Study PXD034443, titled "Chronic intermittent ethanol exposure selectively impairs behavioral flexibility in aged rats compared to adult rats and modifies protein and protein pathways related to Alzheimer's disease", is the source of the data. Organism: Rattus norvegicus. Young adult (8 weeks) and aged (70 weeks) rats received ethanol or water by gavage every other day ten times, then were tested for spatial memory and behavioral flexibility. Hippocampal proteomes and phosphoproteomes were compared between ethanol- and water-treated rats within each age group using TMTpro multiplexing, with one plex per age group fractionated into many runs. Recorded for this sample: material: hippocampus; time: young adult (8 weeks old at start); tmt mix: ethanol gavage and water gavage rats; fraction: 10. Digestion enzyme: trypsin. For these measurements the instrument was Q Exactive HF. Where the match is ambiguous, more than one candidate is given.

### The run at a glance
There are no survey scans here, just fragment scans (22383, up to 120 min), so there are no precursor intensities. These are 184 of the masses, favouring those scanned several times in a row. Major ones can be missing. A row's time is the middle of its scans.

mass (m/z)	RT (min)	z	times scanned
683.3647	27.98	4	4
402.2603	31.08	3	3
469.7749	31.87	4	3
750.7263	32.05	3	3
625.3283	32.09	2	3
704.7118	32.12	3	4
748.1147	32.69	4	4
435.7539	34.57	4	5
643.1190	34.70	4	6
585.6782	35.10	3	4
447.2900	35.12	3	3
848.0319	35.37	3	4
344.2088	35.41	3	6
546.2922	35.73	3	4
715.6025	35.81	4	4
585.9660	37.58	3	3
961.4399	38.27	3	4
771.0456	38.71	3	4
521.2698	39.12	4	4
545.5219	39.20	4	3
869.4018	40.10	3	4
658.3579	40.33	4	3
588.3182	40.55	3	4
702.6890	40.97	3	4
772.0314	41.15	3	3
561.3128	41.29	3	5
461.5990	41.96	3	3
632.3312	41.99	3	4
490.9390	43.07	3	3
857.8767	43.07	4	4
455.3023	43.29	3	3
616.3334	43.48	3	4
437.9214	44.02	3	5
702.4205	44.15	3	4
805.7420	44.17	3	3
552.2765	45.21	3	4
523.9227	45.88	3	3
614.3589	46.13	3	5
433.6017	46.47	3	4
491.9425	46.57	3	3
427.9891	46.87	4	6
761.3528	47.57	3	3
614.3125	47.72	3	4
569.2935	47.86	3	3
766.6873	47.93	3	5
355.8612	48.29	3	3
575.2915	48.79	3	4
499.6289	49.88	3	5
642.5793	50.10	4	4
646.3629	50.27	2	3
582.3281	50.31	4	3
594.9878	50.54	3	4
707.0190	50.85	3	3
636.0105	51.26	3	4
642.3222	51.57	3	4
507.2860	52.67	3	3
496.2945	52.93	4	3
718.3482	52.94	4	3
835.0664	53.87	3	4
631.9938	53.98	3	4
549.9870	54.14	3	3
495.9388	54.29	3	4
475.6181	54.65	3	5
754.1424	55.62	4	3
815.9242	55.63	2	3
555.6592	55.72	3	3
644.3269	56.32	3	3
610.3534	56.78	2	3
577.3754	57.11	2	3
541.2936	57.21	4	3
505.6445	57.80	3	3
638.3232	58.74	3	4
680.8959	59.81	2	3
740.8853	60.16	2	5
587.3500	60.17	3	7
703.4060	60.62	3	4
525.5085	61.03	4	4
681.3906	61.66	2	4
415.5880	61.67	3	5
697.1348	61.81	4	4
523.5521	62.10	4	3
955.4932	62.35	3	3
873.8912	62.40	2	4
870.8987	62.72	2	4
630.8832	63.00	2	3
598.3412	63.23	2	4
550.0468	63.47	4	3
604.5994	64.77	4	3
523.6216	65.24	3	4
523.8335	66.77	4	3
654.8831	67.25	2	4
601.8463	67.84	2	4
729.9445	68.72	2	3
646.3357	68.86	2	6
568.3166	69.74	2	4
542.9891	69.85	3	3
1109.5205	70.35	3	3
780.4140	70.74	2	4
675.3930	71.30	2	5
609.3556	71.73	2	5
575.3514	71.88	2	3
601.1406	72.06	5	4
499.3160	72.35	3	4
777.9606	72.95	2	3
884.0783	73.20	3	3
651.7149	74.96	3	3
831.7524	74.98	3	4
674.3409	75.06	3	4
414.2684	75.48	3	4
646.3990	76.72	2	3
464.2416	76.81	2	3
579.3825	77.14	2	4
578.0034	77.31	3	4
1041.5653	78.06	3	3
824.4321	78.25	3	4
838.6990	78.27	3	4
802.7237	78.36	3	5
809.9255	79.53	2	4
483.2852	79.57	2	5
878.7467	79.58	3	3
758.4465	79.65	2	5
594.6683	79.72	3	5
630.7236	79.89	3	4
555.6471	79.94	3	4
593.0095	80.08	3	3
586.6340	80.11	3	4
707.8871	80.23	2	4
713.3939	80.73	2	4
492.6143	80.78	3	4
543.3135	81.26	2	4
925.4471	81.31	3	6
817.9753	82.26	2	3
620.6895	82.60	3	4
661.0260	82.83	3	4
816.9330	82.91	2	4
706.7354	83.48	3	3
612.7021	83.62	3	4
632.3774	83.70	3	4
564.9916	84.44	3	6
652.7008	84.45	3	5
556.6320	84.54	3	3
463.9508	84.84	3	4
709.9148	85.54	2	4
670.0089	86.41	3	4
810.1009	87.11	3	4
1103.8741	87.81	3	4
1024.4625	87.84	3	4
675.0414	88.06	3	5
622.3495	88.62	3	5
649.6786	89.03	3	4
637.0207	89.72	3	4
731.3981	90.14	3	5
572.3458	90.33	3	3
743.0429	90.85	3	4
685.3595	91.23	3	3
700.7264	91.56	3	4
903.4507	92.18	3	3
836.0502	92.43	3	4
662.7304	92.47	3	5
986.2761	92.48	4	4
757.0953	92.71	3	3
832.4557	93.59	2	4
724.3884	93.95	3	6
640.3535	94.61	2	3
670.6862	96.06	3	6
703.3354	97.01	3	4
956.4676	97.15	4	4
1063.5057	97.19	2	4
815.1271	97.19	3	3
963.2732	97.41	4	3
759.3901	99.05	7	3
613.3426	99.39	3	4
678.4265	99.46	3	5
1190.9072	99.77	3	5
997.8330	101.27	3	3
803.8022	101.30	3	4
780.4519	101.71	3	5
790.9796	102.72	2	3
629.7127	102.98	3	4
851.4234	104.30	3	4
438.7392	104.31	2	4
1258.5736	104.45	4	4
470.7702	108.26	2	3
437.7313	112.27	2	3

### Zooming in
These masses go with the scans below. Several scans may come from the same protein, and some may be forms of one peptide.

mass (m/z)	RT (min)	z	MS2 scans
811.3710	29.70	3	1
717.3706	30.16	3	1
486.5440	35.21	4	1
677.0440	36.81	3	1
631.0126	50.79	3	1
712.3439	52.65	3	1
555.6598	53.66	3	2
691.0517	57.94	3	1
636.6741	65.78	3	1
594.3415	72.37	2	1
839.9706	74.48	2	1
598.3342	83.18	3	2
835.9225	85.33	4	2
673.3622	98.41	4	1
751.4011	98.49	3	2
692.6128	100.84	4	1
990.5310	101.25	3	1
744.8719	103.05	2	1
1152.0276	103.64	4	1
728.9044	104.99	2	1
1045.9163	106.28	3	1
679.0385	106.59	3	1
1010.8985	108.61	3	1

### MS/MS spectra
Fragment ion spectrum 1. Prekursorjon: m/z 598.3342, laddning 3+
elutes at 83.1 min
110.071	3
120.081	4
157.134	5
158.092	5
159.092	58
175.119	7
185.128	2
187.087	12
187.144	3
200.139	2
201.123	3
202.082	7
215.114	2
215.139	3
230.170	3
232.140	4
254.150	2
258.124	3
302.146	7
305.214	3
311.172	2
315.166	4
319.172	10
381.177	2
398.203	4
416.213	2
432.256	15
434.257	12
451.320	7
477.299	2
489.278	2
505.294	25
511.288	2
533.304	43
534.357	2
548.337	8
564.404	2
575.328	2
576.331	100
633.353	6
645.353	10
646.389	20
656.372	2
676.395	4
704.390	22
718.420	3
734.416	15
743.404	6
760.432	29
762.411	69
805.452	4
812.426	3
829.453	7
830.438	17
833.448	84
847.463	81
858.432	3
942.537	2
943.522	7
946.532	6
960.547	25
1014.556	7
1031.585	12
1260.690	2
Proposed peptide: (+304.21)-EAAWAISNLTISGR - 0.99
From: Karyopherin subunit alpha 4 (Kpna4, F7FQB8)
Interpreted peaks: y1 at 175.119, y2 at 232.140, y3 at 319.172, y4 at 432.256, y5 at 533.304, y6 at 646.389, y7 at 760.432, y8 at 847.463, y9 at 960.547, y10 at 1031.585, b1 at 434.257, b2 at 505.294, b3 at 576.331, b4 at 762.411, b5 at 833.448, b6 at 946.532, b9 at 1260.690, y1-17 at 158.092, y2-17 at 215.114, y3-17 at 302.146, y7-17 at 743.404, y8-18 at 829.453, y8-17 at 830.438, y9-18 at 942.537, y9-17 at 943.522, y10-17 at 1014.556, a2 at 477.299, a3 at 548.337, a4 at 734.416, a5 at 805.452, AI-28 internal at 157.134, AI internal at 185.128, LT-28 internal at 187.144, IS internal at 201.123, SN internal at 202.082, LT internal at 215.139, AW internal at 258.124, ISN internal at 315.166, SNLT internal at 416.213, immonium W at 159.092, intact tag at 305.214

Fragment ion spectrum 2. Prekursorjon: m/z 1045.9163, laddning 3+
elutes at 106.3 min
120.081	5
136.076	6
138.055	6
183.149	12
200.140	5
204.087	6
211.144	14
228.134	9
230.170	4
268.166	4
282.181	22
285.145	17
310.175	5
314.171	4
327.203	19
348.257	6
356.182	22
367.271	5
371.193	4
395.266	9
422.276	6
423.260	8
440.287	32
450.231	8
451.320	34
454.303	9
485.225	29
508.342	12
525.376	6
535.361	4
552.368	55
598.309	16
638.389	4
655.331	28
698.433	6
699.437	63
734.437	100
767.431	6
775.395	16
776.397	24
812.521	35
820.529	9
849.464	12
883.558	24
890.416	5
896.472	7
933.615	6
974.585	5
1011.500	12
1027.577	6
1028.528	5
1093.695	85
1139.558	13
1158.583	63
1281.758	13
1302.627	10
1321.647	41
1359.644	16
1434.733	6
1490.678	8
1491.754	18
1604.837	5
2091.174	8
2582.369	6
Proposed peptide: QVVLIPGLISGLEEDQYGMPLAIFTK(+304.21) - 0.90
From: AVL9 cell migration associated (Avl9, A0A8I5ZNY0)
Interpreted peaks: y1 at 451.320, y2 at 552.368, y3 at 699.437, y4 at 812.521, y5 at 883.558, y7 at 1093.695, y9 at 1281.758, b2 at 228.134, b3 at 327.203, b4 at 440.287, b8 at 820.529, b9 at 933.615, b3-17 at 310.175, b4-18 at 422.276, b4-17 at 423.260, b5-18 at 535.361, a2 at 200.140, IPG internal at 268.166, PLA internal at 282.181, PLAI internal at 395.266, immonium F at 120.081, immonium Y at 136.076

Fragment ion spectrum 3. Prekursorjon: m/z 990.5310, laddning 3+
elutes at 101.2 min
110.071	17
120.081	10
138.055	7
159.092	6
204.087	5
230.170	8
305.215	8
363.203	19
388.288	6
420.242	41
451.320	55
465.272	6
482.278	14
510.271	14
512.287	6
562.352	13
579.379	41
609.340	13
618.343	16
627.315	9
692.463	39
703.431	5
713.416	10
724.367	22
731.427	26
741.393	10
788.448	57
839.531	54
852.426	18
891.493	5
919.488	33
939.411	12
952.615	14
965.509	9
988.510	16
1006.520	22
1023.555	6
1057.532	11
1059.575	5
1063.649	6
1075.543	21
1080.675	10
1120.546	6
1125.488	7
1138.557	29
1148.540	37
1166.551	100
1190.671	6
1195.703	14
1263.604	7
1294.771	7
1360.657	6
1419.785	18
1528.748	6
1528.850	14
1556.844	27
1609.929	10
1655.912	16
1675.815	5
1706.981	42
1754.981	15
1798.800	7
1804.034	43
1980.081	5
Proposed peptide: (+304.21)-DPTLGMSC(+57.02)PPPAFVDQLFLQK(+304.21) - 0.99
From: eEF1A lysine and N-terminal methyltransferase (Mettl13, A0A8I5ZV13)
Interpreted peaks: y1 at 451.320, y2 at 579.379, y3 at 692.463, y4 at 839.531, y5 at 952.615, y6 at 1080.675, y7 at 1195.703, y8 at 1294.771, y11 at 1609.929, y12 at 1706.981, y13 at 1804.034, b1 at 420.242, b3 at 618.343, b4 at 731.427, b5 at 788.448, b6 at 919.488, b7 at 1006.520, b8 at 1166.551, b9 at 1263.604, b10 at 1360.657, b12 at 1528.748, b13 at 1675.815, y2-17 at 562.352, y6-17 at 1063.649, b4-18 at 713.416, b7-18 at 988.510, b8-18 at 1148.540, a4 at 703.431, a6 at 891.493, a8 at 1138.557, PPPA internal at 363.203, PPPAF internal at 510.271, PPAFV internal at 512.287, PPPAFV internal at 609.340, PPAFVD internal at 627.315, immonium F at 120.081, intact tag at 305.215

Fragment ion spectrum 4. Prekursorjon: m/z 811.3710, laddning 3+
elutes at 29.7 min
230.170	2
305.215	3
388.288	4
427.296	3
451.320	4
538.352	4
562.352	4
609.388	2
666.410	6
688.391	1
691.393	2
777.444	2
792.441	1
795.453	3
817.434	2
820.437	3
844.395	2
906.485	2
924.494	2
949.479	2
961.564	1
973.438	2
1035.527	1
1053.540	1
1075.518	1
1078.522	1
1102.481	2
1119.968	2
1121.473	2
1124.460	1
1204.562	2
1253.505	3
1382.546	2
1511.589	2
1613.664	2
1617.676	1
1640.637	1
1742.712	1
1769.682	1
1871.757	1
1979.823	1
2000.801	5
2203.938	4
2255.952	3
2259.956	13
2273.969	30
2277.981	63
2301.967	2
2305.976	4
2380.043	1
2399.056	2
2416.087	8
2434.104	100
Proposed peptide: unassigned

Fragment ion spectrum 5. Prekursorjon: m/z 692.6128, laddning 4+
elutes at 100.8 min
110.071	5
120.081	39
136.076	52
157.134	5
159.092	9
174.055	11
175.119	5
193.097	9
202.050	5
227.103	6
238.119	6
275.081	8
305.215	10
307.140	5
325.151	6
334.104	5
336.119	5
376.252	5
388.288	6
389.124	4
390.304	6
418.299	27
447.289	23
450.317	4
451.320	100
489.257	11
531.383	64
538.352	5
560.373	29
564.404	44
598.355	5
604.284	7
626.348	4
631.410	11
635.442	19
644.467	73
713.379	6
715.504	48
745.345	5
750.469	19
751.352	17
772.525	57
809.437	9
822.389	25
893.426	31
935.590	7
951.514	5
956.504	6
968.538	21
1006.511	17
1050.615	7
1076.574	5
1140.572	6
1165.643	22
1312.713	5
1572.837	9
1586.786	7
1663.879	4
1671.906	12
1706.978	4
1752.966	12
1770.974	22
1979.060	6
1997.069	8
Proposed peptide: (+304.21)-LLLAGYDDFNC(+57.02)NVW(+31.99)DALK(+304.21) - 0.90
From: Guanine nucleotide-binding protein G(I)/G(S)/G(T) subunit beta-1 (Gnb1, P54311)
Interpreted peaks: y1 at 451.320, y2 at 564.404, y3 at 635.442, y4 at 750.469, y5 at 968.538, b1 at 418.299, b2 at 531.383, b3 at 644.467, b4 at 715.504, b5 at 772.525, b6 at 935.590, b7 at 1050.615, b8 at 1165.643, b9 at 1312.713, b11 at 1586.786, y5-17 at 951.514, a1 at 390.304, NC(+57.02) internal at 275.081, W(+31.99)D internal at 334.104, GYD internal at 336.119, NC(+57.02)N internal at 389.124, immonium F at 120.081, immonium Y at 136.076, immonium W at 159.092, intact tag at 305.215

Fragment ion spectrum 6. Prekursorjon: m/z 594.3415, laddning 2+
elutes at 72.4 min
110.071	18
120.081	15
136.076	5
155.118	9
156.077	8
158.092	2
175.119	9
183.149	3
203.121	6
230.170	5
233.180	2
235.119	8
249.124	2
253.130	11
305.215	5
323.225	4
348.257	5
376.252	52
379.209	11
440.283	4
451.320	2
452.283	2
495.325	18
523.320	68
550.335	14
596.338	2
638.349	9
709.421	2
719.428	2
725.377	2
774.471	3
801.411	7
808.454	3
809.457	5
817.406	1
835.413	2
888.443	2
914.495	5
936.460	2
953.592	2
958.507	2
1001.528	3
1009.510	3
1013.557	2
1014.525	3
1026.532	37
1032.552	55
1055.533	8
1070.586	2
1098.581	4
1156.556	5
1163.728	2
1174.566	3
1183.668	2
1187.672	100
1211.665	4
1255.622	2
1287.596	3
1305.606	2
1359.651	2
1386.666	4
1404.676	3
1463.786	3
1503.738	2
Proposed peptide: (+304.21)-FADYLVR - 0.95
From: AVL9 cell migration associated (Avl9, A0A8I5ZNY0)
Interpreted peaks: y1 at 175.119, y4 at 550.335, b1 at 452.283, b2 at 523.320, b3 at 638.349, b4 at 801.411, b5 at 914.495, b6 at 1013.557, y1-17 at 158.092, a2 at 495.325, parent at 1187.672, immonium F at 120.081, immonium Y at 136.076, intact tag at 305.215

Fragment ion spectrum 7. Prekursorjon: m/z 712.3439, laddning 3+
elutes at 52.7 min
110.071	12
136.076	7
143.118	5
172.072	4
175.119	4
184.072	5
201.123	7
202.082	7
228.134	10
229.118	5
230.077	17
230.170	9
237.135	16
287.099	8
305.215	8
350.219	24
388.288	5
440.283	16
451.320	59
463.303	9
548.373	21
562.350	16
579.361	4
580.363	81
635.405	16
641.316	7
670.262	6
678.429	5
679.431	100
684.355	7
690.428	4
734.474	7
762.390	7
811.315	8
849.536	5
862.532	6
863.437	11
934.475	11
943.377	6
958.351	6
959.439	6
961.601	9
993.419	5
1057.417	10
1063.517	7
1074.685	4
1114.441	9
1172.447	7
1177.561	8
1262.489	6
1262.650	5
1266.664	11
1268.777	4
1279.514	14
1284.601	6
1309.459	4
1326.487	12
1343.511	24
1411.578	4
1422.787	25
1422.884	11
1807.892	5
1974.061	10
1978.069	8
Proposed peptide: NDGNC(+57.02)IHM(+15.99)VDNGIVEK(+304.21) - 0.99
From: Rap1 GTPase-GDP dissociation stimulator 1 (Rap1gds1, A0A0G2K1D2)
Interpreted peaks: y1 at 451.320, y2 at 580.363, y3 at 679.431, y5 at 849.536, b2 at 230.077, b3 at 287.099, b7 at 811.315, b8 at 958.351, b9 at 1057.417, b10 at 1172.447, b12 at 1343.511, y2-18 at 562.350, b9-64 at 993.419, b12-64 at 1279.514, b12-17 at 1326.487, a2 at 202.082, GN internal at 172.072, VE-28 internal at 201.123, VE internal at 229.118, immonium H at 110.071, intact tag at 305.215

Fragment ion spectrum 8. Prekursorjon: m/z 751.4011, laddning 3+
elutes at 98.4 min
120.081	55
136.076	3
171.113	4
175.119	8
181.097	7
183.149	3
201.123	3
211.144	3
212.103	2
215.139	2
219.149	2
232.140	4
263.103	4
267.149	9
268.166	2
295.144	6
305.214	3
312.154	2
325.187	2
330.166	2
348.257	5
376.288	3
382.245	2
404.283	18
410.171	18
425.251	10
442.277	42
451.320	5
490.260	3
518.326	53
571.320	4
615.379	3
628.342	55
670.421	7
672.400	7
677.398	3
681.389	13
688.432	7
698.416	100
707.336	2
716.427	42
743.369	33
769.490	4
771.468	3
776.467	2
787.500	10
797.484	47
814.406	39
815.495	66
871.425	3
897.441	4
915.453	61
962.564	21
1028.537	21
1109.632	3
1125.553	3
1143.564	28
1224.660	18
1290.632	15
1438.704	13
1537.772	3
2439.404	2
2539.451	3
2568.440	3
Proposed peptide: (+304.21)-VNPTVFFDITADGEPLGR - 0.99
From: Peptidyl-prolyl cis-trans isomerase A (Ppia, P10111)
Interpreted peaks: y1 at 175.119, y2 at 232.140, y4 at 442.277, y5 at 571.320, y6 at 628.342, y7 at 743.369, y8 at 814.406, y9 at 915.453, y10 at 1028.537, y11 at 1143.564, y12 at 1290.632, b1 at 404.283, b2 at 518.326, b3 at 615.379, b4 at 716.427, b5 at 815.495, b6 at 962.564, b7 at 1109.632, b8 at 1224.660, y4-17 at 425.251, y9-18 at 897.441, y11-18 at 1125.553, b4-18 at 698.416, b5-18 at 797.484, a1 at 376.288, a4 at 688.432, a5 at 787.500, LG internal at 171.113, PL-28 internal at 183.149, TV internal at 201.123, PL internal at 211.144, NP internal at 212.103, IT internal at 215.139, FD internal at 263.103, FF-28 internal at 267.149, PLG internal at 268.166, FF internal at 295.144, DIT-18 internal at 312.154, DIT internal at 330.166, FFD internal at 410.171, PTVFFD internal at 707.336, immonium F at 120.081, intact tag at 305.214

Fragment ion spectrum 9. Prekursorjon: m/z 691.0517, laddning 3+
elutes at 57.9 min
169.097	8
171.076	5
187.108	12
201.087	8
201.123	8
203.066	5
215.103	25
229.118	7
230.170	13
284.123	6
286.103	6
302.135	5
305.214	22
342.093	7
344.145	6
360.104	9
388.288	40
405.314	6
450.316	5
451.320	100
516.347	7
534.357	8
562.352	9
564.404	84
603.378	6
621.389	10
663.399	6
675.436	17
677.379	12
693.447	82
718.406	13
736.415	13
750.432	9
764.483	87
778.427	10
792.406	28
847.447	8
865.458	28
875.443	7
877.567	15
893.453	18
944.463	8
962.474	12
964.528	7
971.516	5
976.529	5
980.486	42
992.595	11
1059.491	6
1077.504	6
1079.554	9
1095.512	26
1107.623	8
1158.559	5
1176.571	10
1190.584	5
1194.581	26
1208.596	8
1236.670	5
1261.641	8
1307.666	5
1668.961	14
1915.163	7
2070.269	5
Proposed peptide: VDSTK(+304.21)EDDLAELK(+304.21) - 0.99
From: Rap1 GTPase-GDP dissociation stimulator 1 (Rap1gds1, A0A0G2K1D2)
Interpreted peaks: y1 at 451.320, y2 at 564.404, y3 at 693.447, y4 at 764.483, y5 at 877.567, y6 at 992.595, y7 at 1107.623, y8 at 1236.670, y9 at 1668.961, b2 at 215.103, b3 at 302.135, b6 at 964.528, b7 at 1079.554, b8 at 1194.581, b9 at 1307.666, y3-18 at 675.436, b3-18 at 284.123, b8-18 at 1176.571, a2 at 187.108, AE internal at 201.087, DL-28 internal at 201.123, DS internal at 203.066, DL internal at 229.118, EDD-18 internal at 342.093, DDL internal at 344.145, EDD internal at 360.104, TK(+304.21)-18 internal at 516.347, TK(+304.21) internal at 534.357, K(+304.21)E internal at 562.352, STK(+304.21)-18 internal at 603.378, STK(+304.21) internal at 621.389, TK(+304.21)E internal at 663.399, K(+304.21)ED internal at 677.379, DSTK(+304.21) internal at 736.415, STK(+304.21)E internal at 750.432, TK(+304.21)ED internal at 778.427, K(+304.21)EDD internal at 792.406, intact tag at 305.214

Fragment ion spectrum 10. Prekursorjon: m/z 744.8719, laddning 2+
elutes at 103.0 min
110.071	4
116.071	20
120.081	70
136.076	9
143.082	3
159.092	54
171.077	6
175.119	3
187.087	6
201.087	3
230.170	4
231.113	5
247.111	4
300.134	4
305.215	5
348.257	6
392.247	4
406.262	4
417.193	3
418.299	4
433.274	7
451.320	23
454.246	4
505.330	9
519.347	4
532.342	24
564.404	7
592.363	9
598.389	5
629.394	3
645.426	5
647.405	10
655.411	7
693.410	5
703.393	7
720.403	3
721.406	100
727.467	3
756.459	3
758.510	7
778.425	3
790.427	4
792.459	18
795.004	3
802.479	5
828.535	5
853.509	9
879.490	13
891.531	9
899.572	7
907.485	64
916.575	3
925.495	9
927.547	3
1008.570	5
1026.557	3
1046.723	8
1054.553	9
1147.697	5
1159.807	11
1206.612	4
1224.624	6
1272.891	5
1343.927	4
Proposed peptide: (+304.21)-SISEWFTSMP - 0.99
From: Glutamyl aminopeptidase (Enpep, P50123)
Interpreted peaks: y1 at 116.071, y2 at 247.111, b1 at 392.247, b2 at 505.330, b3 at 592.363, b4 at 721.406, b5 at 907.485, b6 at 1054.553, b4-18 at 703.393, b8-18 at 1224.624, a4 at 693.410, a5 at 879.490, a6 at 1026.557, immonium F at 120.081, immonium W at 159.092, intact tag at 305.215

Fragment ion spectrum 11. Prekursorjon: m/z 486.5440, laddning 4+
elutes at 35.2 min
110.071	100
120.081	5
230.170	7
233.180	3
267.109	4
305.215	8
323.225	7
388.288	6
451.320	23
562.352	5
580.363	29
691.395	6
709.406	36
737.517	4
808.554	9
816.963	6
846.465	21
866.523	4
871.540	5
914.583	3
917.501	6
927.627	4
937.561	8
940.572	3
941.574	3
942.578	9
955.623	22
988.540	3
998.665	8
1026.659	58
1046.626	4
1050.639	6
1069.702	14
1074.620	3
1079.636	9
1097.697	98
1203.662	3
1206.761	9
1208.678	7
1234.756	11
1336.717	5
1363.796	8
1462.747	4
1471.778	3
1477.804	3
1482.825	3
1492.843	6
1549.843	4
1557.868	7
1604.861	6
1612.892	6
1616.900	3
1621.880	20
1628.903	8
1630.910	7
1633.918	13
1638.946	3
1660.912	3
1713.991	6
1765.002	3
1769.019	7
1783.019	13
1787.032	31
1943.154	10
Proposed peptide: (+304.21)-K(+304.21)AFAAHEEK(+304.21) - 0.99
From: Nuclear receptor binding protein 2 (Nrbp2, D3ZA69)
Interpreted peaks: y1 at 451.320, y2 at 580.363, y3 at 709.406, y4 at 846.465, y5 at 917.501, y6 at 988.540, b1 at 737.517, b2 at 808.554, b3 at 955.623, b4 at 1026.659, b5 at 1097.697, b6 at 1234.756, b7 at 1363.796, b8 at 1492.843, y2-18 at 562.352, y3-18 at 691.395, a3 at 927.627, a4 at 998.665, a5 at 1069.702, a6 at 1206.761, parent at 1943.154, HE internal at 267.109, immonium H at 110.071, immonium F at 120.081, intact tag at 305.215

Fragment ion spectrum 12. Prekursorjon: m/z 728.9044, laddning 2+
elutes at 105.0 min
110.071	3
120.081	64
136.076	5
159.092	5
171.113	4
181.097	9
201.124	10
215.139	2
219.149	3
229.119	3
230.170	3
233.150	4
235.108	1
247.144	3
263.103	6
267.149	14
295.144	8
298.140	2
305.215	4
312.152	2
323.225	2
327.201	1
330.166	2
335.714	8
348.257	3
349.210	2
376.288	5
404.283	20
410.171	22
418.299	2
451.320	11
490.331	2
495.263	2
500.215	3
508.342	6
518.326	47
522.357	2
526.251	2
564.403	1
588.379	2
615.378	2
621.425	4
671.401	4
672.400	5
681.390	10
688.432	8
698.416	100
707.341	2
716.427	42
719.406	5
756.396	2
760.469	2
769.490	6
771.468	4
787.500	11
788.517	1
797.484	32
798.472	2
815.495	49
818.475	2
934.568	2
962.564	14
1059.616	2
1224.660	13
Relative to scan 8, the neutral mass is about 795.39 Da lighter. Shared peaks include that scan's b1, b2, b3, b4, b5, b6 and b8. Moved by the same mass: scan 8's y10 to 233.150 (y2 here).
Proposed peptide: (+304.21)-VNPTVFFDIT - 0.99
From: Peptidyl-prolyl cis-trans isomerase A (Ppia, P10111)
Interpreted peaks: y2 at 233.150, b1 at 404.283, b2 at 518.326, b3 at 615.378, b4 at 716.427, b5 at 815.495, b6 at 962.564, b8 at 1224.660, y2-18 at 215.139, y3-18 at 330.166, b4-18 at 698.416, b5-18 at 797.484, b5-17 at 798.472, a1 at 376.288, a2 at 490.331, a4 at 688.432, a5 at 787.500, a6 at 934.568, TV internal at 201.124, VF-28 internal at 219.149, DI internal at 229.119, FD-28 internal at 235.108, VF internal at 247.144, FD internal at 263.103, FF-28 internal at 267.149, FF internal at 295.144, FFD internal at 410.171, TVFF internal at 495.263, PTVFFD internal at 707.341, immonium F at 120.081, intact tag at 305.215

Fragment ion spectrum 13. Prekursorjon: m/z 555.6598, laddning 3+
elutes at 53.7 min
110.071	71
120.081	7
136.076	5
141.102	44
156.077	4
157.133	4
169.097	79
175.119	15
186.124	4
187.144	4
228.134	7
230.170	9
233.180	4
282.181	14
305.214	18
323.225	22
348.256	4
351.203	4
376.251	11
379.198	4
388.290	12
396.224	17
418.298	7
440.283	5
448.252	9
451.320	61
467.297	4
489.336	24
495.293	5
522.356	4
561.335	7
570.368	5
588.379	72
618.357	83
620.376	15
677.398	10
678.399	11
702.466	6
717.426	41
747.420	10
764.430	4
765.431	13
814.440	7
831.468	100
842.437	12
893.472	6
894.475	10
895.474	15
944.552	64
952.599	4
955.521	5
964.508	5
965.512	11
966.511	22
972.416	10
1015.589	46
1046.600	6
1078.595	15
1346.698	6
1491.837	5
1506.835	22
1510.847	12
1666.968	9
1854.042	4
Proposed peptide: (+304.21)-ALMGSEALHK(+304.21) - 0.99
From: Rap1 GTPase-GDP dissociation stimulator 1 (Rap1gds1, A0A0G2K1D2)
Interpreted peaks: y1 at 451.320, y2 at 588.379, b1 at 376.251, b2 at 489.336, b3 at 620.376, b4 at 677.398, b5 at 764.430, b6 at 893.472, b7 at 964.508, y2-18 at 570.368, a1 at 348.256, immonium H at 110.071, intact tag at 305.214

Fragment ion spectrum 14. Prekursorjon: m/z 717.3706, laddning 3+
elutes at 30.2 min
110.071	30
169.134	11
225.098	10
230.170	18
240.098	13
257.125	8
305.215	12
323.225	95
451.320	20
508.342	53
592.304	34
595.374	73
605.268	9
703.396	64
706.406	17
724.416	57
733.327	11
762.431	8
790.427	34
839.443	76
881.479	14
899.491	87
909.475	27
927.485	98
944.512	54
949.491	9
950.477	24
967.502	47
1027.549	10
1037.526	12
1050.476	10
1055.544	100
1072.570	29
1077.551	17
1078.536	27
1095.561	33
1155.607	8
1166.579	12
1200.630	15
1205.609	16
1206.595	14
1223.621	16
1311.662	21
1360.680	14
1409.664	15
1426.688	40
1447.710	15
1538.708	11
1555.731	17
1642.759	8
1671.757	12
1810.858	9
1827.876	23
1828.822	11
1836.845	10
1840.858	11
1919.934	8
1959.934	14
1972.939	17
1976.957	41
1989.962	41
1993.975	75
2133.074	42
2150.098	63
Proposed peptide: no reliable match

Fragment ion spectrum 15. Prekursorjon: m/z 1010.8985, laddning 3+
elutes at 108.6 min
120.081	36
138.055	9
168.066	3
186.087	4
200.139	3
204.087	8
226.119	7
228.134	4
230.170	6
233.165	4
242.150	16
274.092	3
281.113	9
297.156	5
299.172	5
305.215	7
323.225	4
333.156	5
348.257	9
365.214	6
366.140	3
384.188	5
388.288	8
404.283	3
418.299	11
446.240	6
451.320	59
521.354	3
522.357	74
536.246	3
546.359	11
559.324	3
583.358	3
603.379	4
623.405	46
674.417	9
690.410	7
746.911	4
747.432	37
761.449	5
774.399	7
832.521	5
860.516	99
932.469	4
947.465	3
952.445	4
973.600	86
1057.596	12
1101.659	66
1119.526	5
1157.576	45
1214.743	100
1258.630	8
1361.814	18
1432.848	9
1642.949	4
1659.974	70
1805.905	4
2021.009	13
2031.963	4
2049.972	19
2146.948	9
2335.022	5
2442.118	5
Proposed peptide: (+304.21)-IQGSGILQLFANLLTPQASC(+47.98)TAK(+304.21) - 0.90
From: Rap1 GTPase-GDP dissociation stimulator 1 (Rap1gds1, A0A0G2K1D2)
Interpreted peaks: y1 at 451.320, y2 at 522.357, y3 at 623.405, y4 at 774.399, y6 at 932.469, y8 at 1157.576, y9 at 1258.630, b1 at 418.299, b2 at 546.359, b3 at 603.379, b4 at 690.410, b5 at 747.432, b6 at 860.516, b7 at 973.600, b8 at 1101.659, b9 at 1214.743, b10 at 1361.814, b11 at 1432.848, b13 at 1659.974, b13-17 at 1642.949, a6 at 832.521, QG internal at 186.087, NL-28 internal at 200.139, PQ internal at 226.119, NL internal at 228.134, LQ internal at 242.150, PQA internal at 297.156, ANL internal at 299.172, FAN internal at 333.156, PQAS internal at 384.188, LFAN internal at 446.240, immonium F at 120.081, intact tag at 305.215

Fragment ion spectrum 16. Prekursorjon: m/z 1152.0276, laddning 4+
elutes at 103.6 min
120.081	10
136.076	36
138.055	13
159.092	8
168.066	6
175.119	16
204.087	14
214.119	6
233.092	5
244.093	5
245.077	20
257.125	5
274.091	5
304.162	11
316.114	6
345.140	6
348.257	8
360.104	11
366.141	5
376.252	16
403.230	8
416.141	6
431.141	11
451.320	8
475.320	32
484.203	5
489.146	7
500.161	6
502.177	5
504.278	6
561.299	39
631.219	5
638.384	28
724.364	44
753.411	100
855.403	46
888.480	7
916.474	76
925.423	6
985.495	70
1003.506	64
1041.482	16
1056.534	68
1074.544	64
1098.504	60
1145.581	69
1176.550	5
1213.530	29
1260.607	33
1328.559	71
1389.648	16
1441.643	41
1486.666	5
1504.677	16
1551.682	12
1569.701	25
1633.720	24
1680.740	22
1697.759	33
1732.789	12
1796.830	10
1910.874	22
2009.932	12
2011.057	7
Proposed peptide: (+304.21)-AVYDYSAADEDEVSFQDGDTIVNVQQIDDGWMYGTVER - 0.99
From: LIM and SH3 domain protein 1 (Lasp1, Q99MZ8)
Interpreted peaks: y1 at 175.119, y2 at 304.162, y3 at 403.230, y4 at 504.278, y5 at 561.299, y6 at 724.364, y7 at 855.403, y8 at 1041.482, y9 at 1098.504, y10 at 1213.530, y11 at 1328.559, y12 at 1441.643, y13 at 1569.701, y14 at 1697.759, y15 at 1796.830, y16 at 1910.874, y17 at 2009.932, b1 at 376.252, b2 at 475.320, b3 at 638.384, b4 at 753.411, b5 at 916.474, b6 at 1003.506, b7 at 1074.544, b8 at 1145.581, b9 at 1260.607, b10 at 1389.648, b11 at 1504.677, b12 at 1633.720, b13 at 1732.789, y13-18 at 1551.682, y14-17 at 1680.740, b6-18 at 985.495, b7-18 at 1056.534, a1 at 348.257, a5 at 888.480, VN internal at 214.119, QD internal at 244.093, DE internal at 245.077, QQ internal at 257.125, ADE internal at 316.114, SAAD internal at 345.140, DED internal at 360.104, QDGD internal at 416.141, ADED internal at 431.141, DEDE internal at 489.146, immonium F at 120.081, immonium Y at 136.076, immonium W at 159.092

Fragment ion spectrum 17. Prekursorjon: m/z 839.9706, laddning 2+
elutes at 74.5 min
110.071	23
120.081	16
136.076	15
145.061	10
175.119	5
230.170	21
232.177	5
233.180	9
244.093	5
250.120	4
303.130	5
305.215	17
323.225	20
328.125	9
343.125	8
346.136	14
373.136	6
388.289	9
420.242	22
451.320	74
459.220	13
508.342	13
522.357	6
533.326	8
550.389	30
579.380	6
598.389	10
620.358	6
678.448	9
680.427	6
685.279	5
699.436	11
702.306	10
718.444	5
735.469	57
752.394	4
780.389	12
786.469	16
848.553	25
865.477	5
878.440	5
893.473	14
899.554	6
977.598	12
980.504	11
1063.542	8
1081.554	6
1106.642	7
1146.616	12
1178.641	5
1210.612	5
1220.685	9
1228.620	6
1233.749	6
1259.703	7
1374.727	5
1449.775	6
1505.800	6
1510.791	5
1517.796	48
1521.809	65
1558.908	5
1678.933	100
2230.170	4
Proposed peptide: (+304.21)-DISC(+57.02)LSTFK(+304.21) - 0.99
From: Human immunodeficiency virus type I enhancer-binding protein 2 homolog (Hivep2, Q00900)
Interpreted peaks: y1 at 451.320, y2 at 598.389, y3 at 699.436, y4 at 786.469, y5 at 899.554, y7 at 1146.616, y8 at 1259.703, b1 at 420.242, b2 at 533.326, b3 at 620.358, b4 at 780.389, b5 at 893.473, b6 at 980.504, b7 at 1081.554, b8 at 1228.620, b7-18 at 1063.542, b8-18 at 1210.612, a4 at 752.394, a5 at 865.477, parent at 1678.933, immonium F at 120.081, intact tag at 305.215

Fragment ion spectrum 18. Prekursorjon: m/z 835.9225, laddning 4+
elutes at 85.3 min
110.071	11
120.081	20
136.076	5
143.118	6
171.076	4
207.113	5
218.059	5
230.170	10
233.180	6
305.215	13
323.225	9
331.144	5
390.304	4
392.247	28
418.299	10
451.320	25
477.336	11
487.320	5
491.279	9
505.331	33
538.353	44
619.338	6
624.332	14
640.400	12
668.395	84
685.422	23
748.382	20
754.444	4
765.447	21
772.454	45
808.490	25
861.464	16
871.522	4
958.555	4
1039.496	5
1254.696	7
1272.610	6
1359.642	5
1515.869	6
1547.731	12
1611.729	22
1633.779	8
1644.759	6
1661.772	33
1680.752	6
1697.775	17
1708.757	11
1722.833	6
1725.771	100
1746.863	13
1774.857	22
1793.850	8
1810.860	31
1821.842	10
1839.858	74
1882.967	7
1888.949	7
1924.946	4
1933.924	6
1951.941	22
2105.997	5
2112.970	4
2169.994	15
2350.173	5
Proposed peptide: (+304.21)-ADQELM(+15.99)TYSHDNIIC(+57.02)GITSVSFSK(+304.21) - 0.99
From: Guanine nucleotide-binding protein G(I)/G(S)/G(T) subunit beta-1 (Gnb1, P54311)
Interpreted peaks: y1 at 451.320, y2 at 538.353, y3 at 685.422, y4 at 772.454, y5 at 871.522, y6 at 958.555, b2 at 491.279, b3 at 619.338, b4 at 748.382, b5 at 861.464, b8 at 1272.610, b9 at 1359.642, b11 at 1611.729, b12 at 1725.771, b14 at 1951.941, y3-17 at 668.395, y4-18 at 754.444, b11-64 at 1547.731, b12-64 at 1661.772, b12-17 at 1708.757, b13-64 at 1774.857, b13-17 at 1821.842, b14-18 at 1933.924, a12 at 1697.775, C(+57.02)G internal at 218.059, IC(+57.02)G internal at 331.144, immonium H at 110.071, immonium F at 120.081, immonium Y at 136.076, intact tag at 305.215

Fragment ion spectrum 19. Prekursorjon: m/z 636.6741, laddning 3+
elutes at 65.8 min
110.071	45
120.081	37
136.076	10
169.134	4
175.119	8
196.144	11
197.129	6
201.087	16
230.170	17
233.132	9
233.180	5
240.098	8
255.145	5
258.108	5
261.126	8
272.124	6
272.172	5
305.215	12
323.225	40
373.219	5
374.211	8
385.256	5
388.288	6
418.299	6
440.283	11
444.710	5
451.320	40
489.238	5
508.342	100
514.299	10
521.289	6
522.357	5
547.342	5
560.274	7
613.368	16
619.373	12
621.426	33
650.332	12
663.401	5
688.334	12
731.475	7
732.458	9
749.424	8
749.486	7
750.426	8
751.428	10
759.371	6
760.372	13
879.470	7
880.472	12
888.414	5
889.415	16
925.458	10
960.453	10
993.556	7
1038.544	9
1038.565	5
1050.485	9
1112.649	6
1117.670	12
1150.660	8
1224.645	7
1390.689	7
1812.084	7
Proposed peptide: M(+15.99)LIDAQAEAAEQLGK(+304.21) - 0.99
From: Rap1 GTPase-GDP dissociation stimulator 1 (Rap1gds1, A0A0G2K1D2)
Interpreted peaks: y1 at 451.320, y2 at 508.342, y3 at 621.426, y4 at 749.486, b2 at 261.126, b3 at 374.211, b4 at 489.238, b5 at 560.274, b6 at 688.334, b7 at 759.371, b8 at 888.414, y4-18 at 731.475, y4-17 at 732.458, b2-64 at 197.129, a2 at 233.132, AEA internal at 272.124, intact tag at 305.215

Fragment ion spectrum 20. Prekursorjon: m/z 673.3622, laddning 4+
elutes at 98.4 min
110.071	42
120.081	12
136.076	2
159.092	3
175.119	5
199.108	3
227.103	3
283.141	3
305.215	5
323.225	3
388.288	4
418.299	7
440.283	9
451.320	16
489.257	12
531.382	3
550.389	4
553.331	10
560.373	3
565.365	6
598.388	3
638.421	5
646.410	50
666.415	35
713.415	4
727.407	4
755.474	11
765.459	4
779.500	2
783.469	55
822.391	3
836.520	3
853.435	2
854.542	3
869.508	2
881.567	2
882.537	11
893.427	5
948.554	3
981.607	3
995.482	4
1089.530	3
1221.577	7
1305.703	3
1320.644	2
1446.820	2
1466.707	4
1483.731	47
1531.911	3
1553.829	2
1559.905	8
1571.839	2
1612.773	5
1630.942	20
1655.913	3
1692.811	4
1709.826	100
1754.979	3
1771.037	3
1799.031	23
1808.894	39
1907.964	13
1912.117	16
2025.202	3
Proposed peptide: (+304.21)-IFTLGNSEFPVSWDNEVK(+304.21) - 0.90
From: Actin-histidine N-methyltransferase (Setd3, G3V6U9)
Interpreted peaks: y1 at 451.320, y2 at 550.389, b1 at 418.299, b2 at 565.365, b3 at 666.415, b4 at 779.500, b5 at 836.520, a3 at 638.421, immonium F at 120.081, immonium W at 159.092, intact tag at 305.215

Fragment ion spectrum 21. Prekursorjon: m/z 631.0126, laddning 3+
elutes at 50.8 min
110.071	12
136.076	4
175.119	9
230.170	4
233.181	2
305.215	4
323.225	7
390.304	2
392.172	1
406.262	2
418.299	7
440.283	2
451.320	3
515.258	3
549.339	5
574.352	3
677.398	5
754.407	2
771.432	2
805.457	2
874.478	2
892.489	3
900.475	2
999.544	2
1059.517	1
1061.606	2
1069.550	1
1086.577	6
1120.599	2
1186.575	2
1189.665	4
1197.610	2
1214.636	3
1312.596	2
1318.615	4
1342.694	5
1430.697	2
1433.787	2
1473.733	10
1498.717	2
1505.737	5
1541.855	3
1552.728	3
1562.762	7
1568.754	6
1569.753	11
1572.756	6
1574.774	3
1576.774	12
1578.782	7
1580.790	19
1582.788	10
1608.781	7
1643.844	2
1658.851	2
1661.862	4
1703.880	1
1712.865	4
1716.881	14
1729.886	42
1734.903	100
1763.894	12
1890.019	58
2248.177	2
Proposed peptide: unassigned

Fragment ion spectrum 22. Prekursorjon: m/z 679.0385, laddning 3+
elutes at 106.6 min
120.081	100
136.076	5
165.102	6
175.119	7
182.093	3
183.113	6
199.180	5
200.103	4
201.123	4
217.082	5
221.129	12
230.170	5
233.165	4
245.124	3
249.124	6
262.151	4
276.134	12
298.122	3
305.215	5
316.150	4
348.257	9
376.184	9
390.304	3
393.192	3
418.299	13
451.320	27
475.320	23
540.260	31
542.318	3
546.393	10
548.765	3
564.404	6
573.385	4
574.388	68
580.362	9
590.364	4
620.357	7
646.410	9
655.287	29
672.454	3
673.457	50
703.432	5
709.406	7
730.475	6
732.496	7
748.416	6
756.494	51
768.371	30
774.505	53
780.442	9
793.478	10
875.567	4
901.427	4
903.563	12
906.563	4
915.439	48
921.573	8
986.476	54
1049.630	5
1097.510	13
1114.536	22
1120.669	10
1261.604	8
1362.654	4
Proposed peptide: (+304.21)-LGVVTFQAFIDFMSR - 0.99
From: Alpha-actinin-1 (Actn1, Q9Z1P2)
Interpreted peaks: y1 at 175.119, y2 at 262.151, y3 at 393.192, y4 at 540.260, y5 at 655.287, y6 at 768.371, y7 at 915.439, y8 at 986.476, y9 at 1114.536, y10 at 1261.604, y11 at 1362.654, b1 at 418.299, b2 at 475.320, b3 at 574.388, b4 at 673.457, b5 at 774.505, b6 at 921.573, b7 at 1049.630, b8 at 1120.669, y2-17 at 245.124, y9-17 at 1097.510, y9-18^2 at 548.765, b5-18 at 756.494, b6-18 at 903.563, a1 at 390.304, a3 at 546.393, VT-18 internal at 183.113, QA internal at 200.103, VT internal at 201.123, TF-28 internal at 221.129, TF internal at 249.124, FQ internal at 276.134, FID internal at 376.184, immonium F at 120.081, intact tag at 305.215

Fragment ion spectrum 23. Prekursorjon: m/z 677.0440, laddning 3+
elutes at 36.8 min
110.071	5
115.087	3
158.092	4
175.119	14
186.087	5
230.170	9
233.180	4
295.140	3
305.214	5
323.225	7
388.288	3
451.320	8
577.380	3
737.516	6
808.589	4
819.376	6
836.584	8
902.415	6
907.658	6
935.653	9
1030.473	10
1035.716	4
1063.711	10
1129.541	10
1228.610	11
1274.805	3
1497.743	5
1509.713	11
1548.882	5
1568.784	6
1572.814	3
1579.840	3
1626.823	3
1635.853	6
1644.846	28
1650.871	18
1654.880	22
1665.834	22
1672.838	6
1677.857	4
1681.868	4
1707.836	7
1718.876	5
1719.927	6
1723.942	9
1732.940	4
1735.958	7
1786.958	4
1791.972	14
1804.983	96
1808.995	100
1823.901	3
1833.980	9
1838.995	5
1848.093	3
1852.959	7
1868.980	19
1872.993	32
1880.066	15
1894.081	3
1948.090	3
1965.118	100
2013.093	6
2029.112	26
Proposed peptide: (+304.21)-K(+304.21)VVQM(+15.99)QC(+57.02)NLER - 0.90
From: Nuclear receptor binding protein 2 (Nrbp2, D3ZA69)
Interpreted peaks: y1 at 175.119, y6 at 819.376, b1 at 737.516, b2 at 836.584, b3 at 935.653, b4 at 1063.711, y1-17 at 158.092, y7-64 at 902.415, y8-64 at 1030.473, y9-64 at 1129.541, y10-64 at 1228.610, b6-64 at 1274.805, b8-64 at 1548.882, a2 at 808.589, a3 at 907.658, a4 at 1035.716, parent at 2029.112, intact tag at 305.214

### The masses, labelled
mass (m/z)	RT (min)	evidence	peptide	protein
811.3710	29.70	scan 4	not assigned	-
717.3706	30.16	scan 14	not assigned	-
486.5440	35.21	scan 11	(+304.21)-K(+304.21)AFAAHEEK(+304.21)	Nrbp2
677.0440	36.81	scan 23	(+304.21)-K(+304.21)VVQM(+15.99)QC(+57.02)NLER	Nrbp2
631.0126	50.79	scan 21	not assigned	-
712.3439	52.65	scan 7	NDGNC(+57.02)IHM(+15.99)VDNGIVEK(+304.21)	Rap1gds1
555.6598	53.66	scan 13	(+304.21)-ALMGSEALHK(+304.21)	Rap1gds1
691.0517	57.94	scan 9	VDSTK(+304.21)EDDLAELK(+304.21)	Rap1gds1
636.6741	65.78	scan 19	M(+15.99)LIDAQAEAAEQLGK(+304.21)	Rap1gds1
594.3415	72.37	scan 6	(+304.21)-FADYLVR	Avl9
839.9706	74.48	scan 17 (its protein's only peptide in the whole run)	(+304.21)-DISC(+57.02)LSTFK(+304.21)	Hivep2 (rests on one peptide)
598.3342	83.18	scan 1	(+304.21)-EAAWAISNLTISGR	Kpna4
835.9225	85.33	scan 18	(+304.21)-ADQELM(+15.99)TYSHDNIIC(+57.02)GITSVSFSK(+304.21)	Gnb1
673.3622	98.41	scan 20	(+304.21)-IFTLGNSEFPVSWDNEVK(+304.21)	Setd3
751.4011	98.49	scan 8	(+304.21)-VNPTVFFDITADGEPLGR	Ppia
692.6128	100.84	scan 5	(+304.21)-LLLAGYDDFNC(+57.02)NVW(+31.99)DALK(+304.21)	Gnb1
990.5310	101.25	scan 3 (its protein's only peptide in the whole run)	(+304.21)-DPTLGMSC(+57.02)PPPAFVDQLFLQK(+304.21)	Mettl13 (rests on one peptide)
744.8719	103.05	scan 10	(+304.21)-SISEWFTSMP	Enpep
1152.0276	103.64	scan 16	(+304.21)-AVYDYSAADEDEVSFQDGDTIVNVQQIDDGWMYGTVER	Lasp1
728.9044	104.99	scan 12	(+304.21)-VNPTVFFDIT	Ppia
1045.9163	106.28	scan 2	QVVLIPGLISGLEEDQYGMPLAIFTK(+304.21)	Avl9
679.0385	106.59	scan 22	(+304.21)-LGVVTFQAFIDFMSR	Actn1
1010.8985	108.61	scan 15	(+304.21)-IQGSGILQLFANLLTPQASC(+47.98)TAK(+304.21)	Rap1gds1

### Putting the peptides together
- Scans 2 and 6: 2 peptides of AVL9 cell migration associated (Avl9, A0A8I5ZNY0). These scans cover residues 381-406 and 477-483 of its 649 residues.
- Scans 5 and 18: 2 peptides of Guanine nucleotide-binding protein G(I)/G(S)/G(T) subunit beta-1 (Gnb1, P54311). These scans cover residues 257-280 and 284-301 of its 340 residues.
- Scans 7, 9, 13, 15 and 19: 5 peptides of Rap1 GTPase-GDP dissociation stimulator 1 (Rap1gds1, A0A0G2K1D2). These scans cover residues 45-67, 278-290, 346-361, 428-442 and 561-570 of its 607 residues.
- Scans 8 and 12: 2 peptides of Peptidyl-prolyl cis-trans isomerase A (Ppia, P10111). These scans cover residues 2-19 of its 164 residues.
- Scans 11 and 23: 2 peptides of Nuclear receptor binding protein 2 (Nrbp2, D3ZA69). These scans cover residues 76-84 and 419-429 of its 499 residues.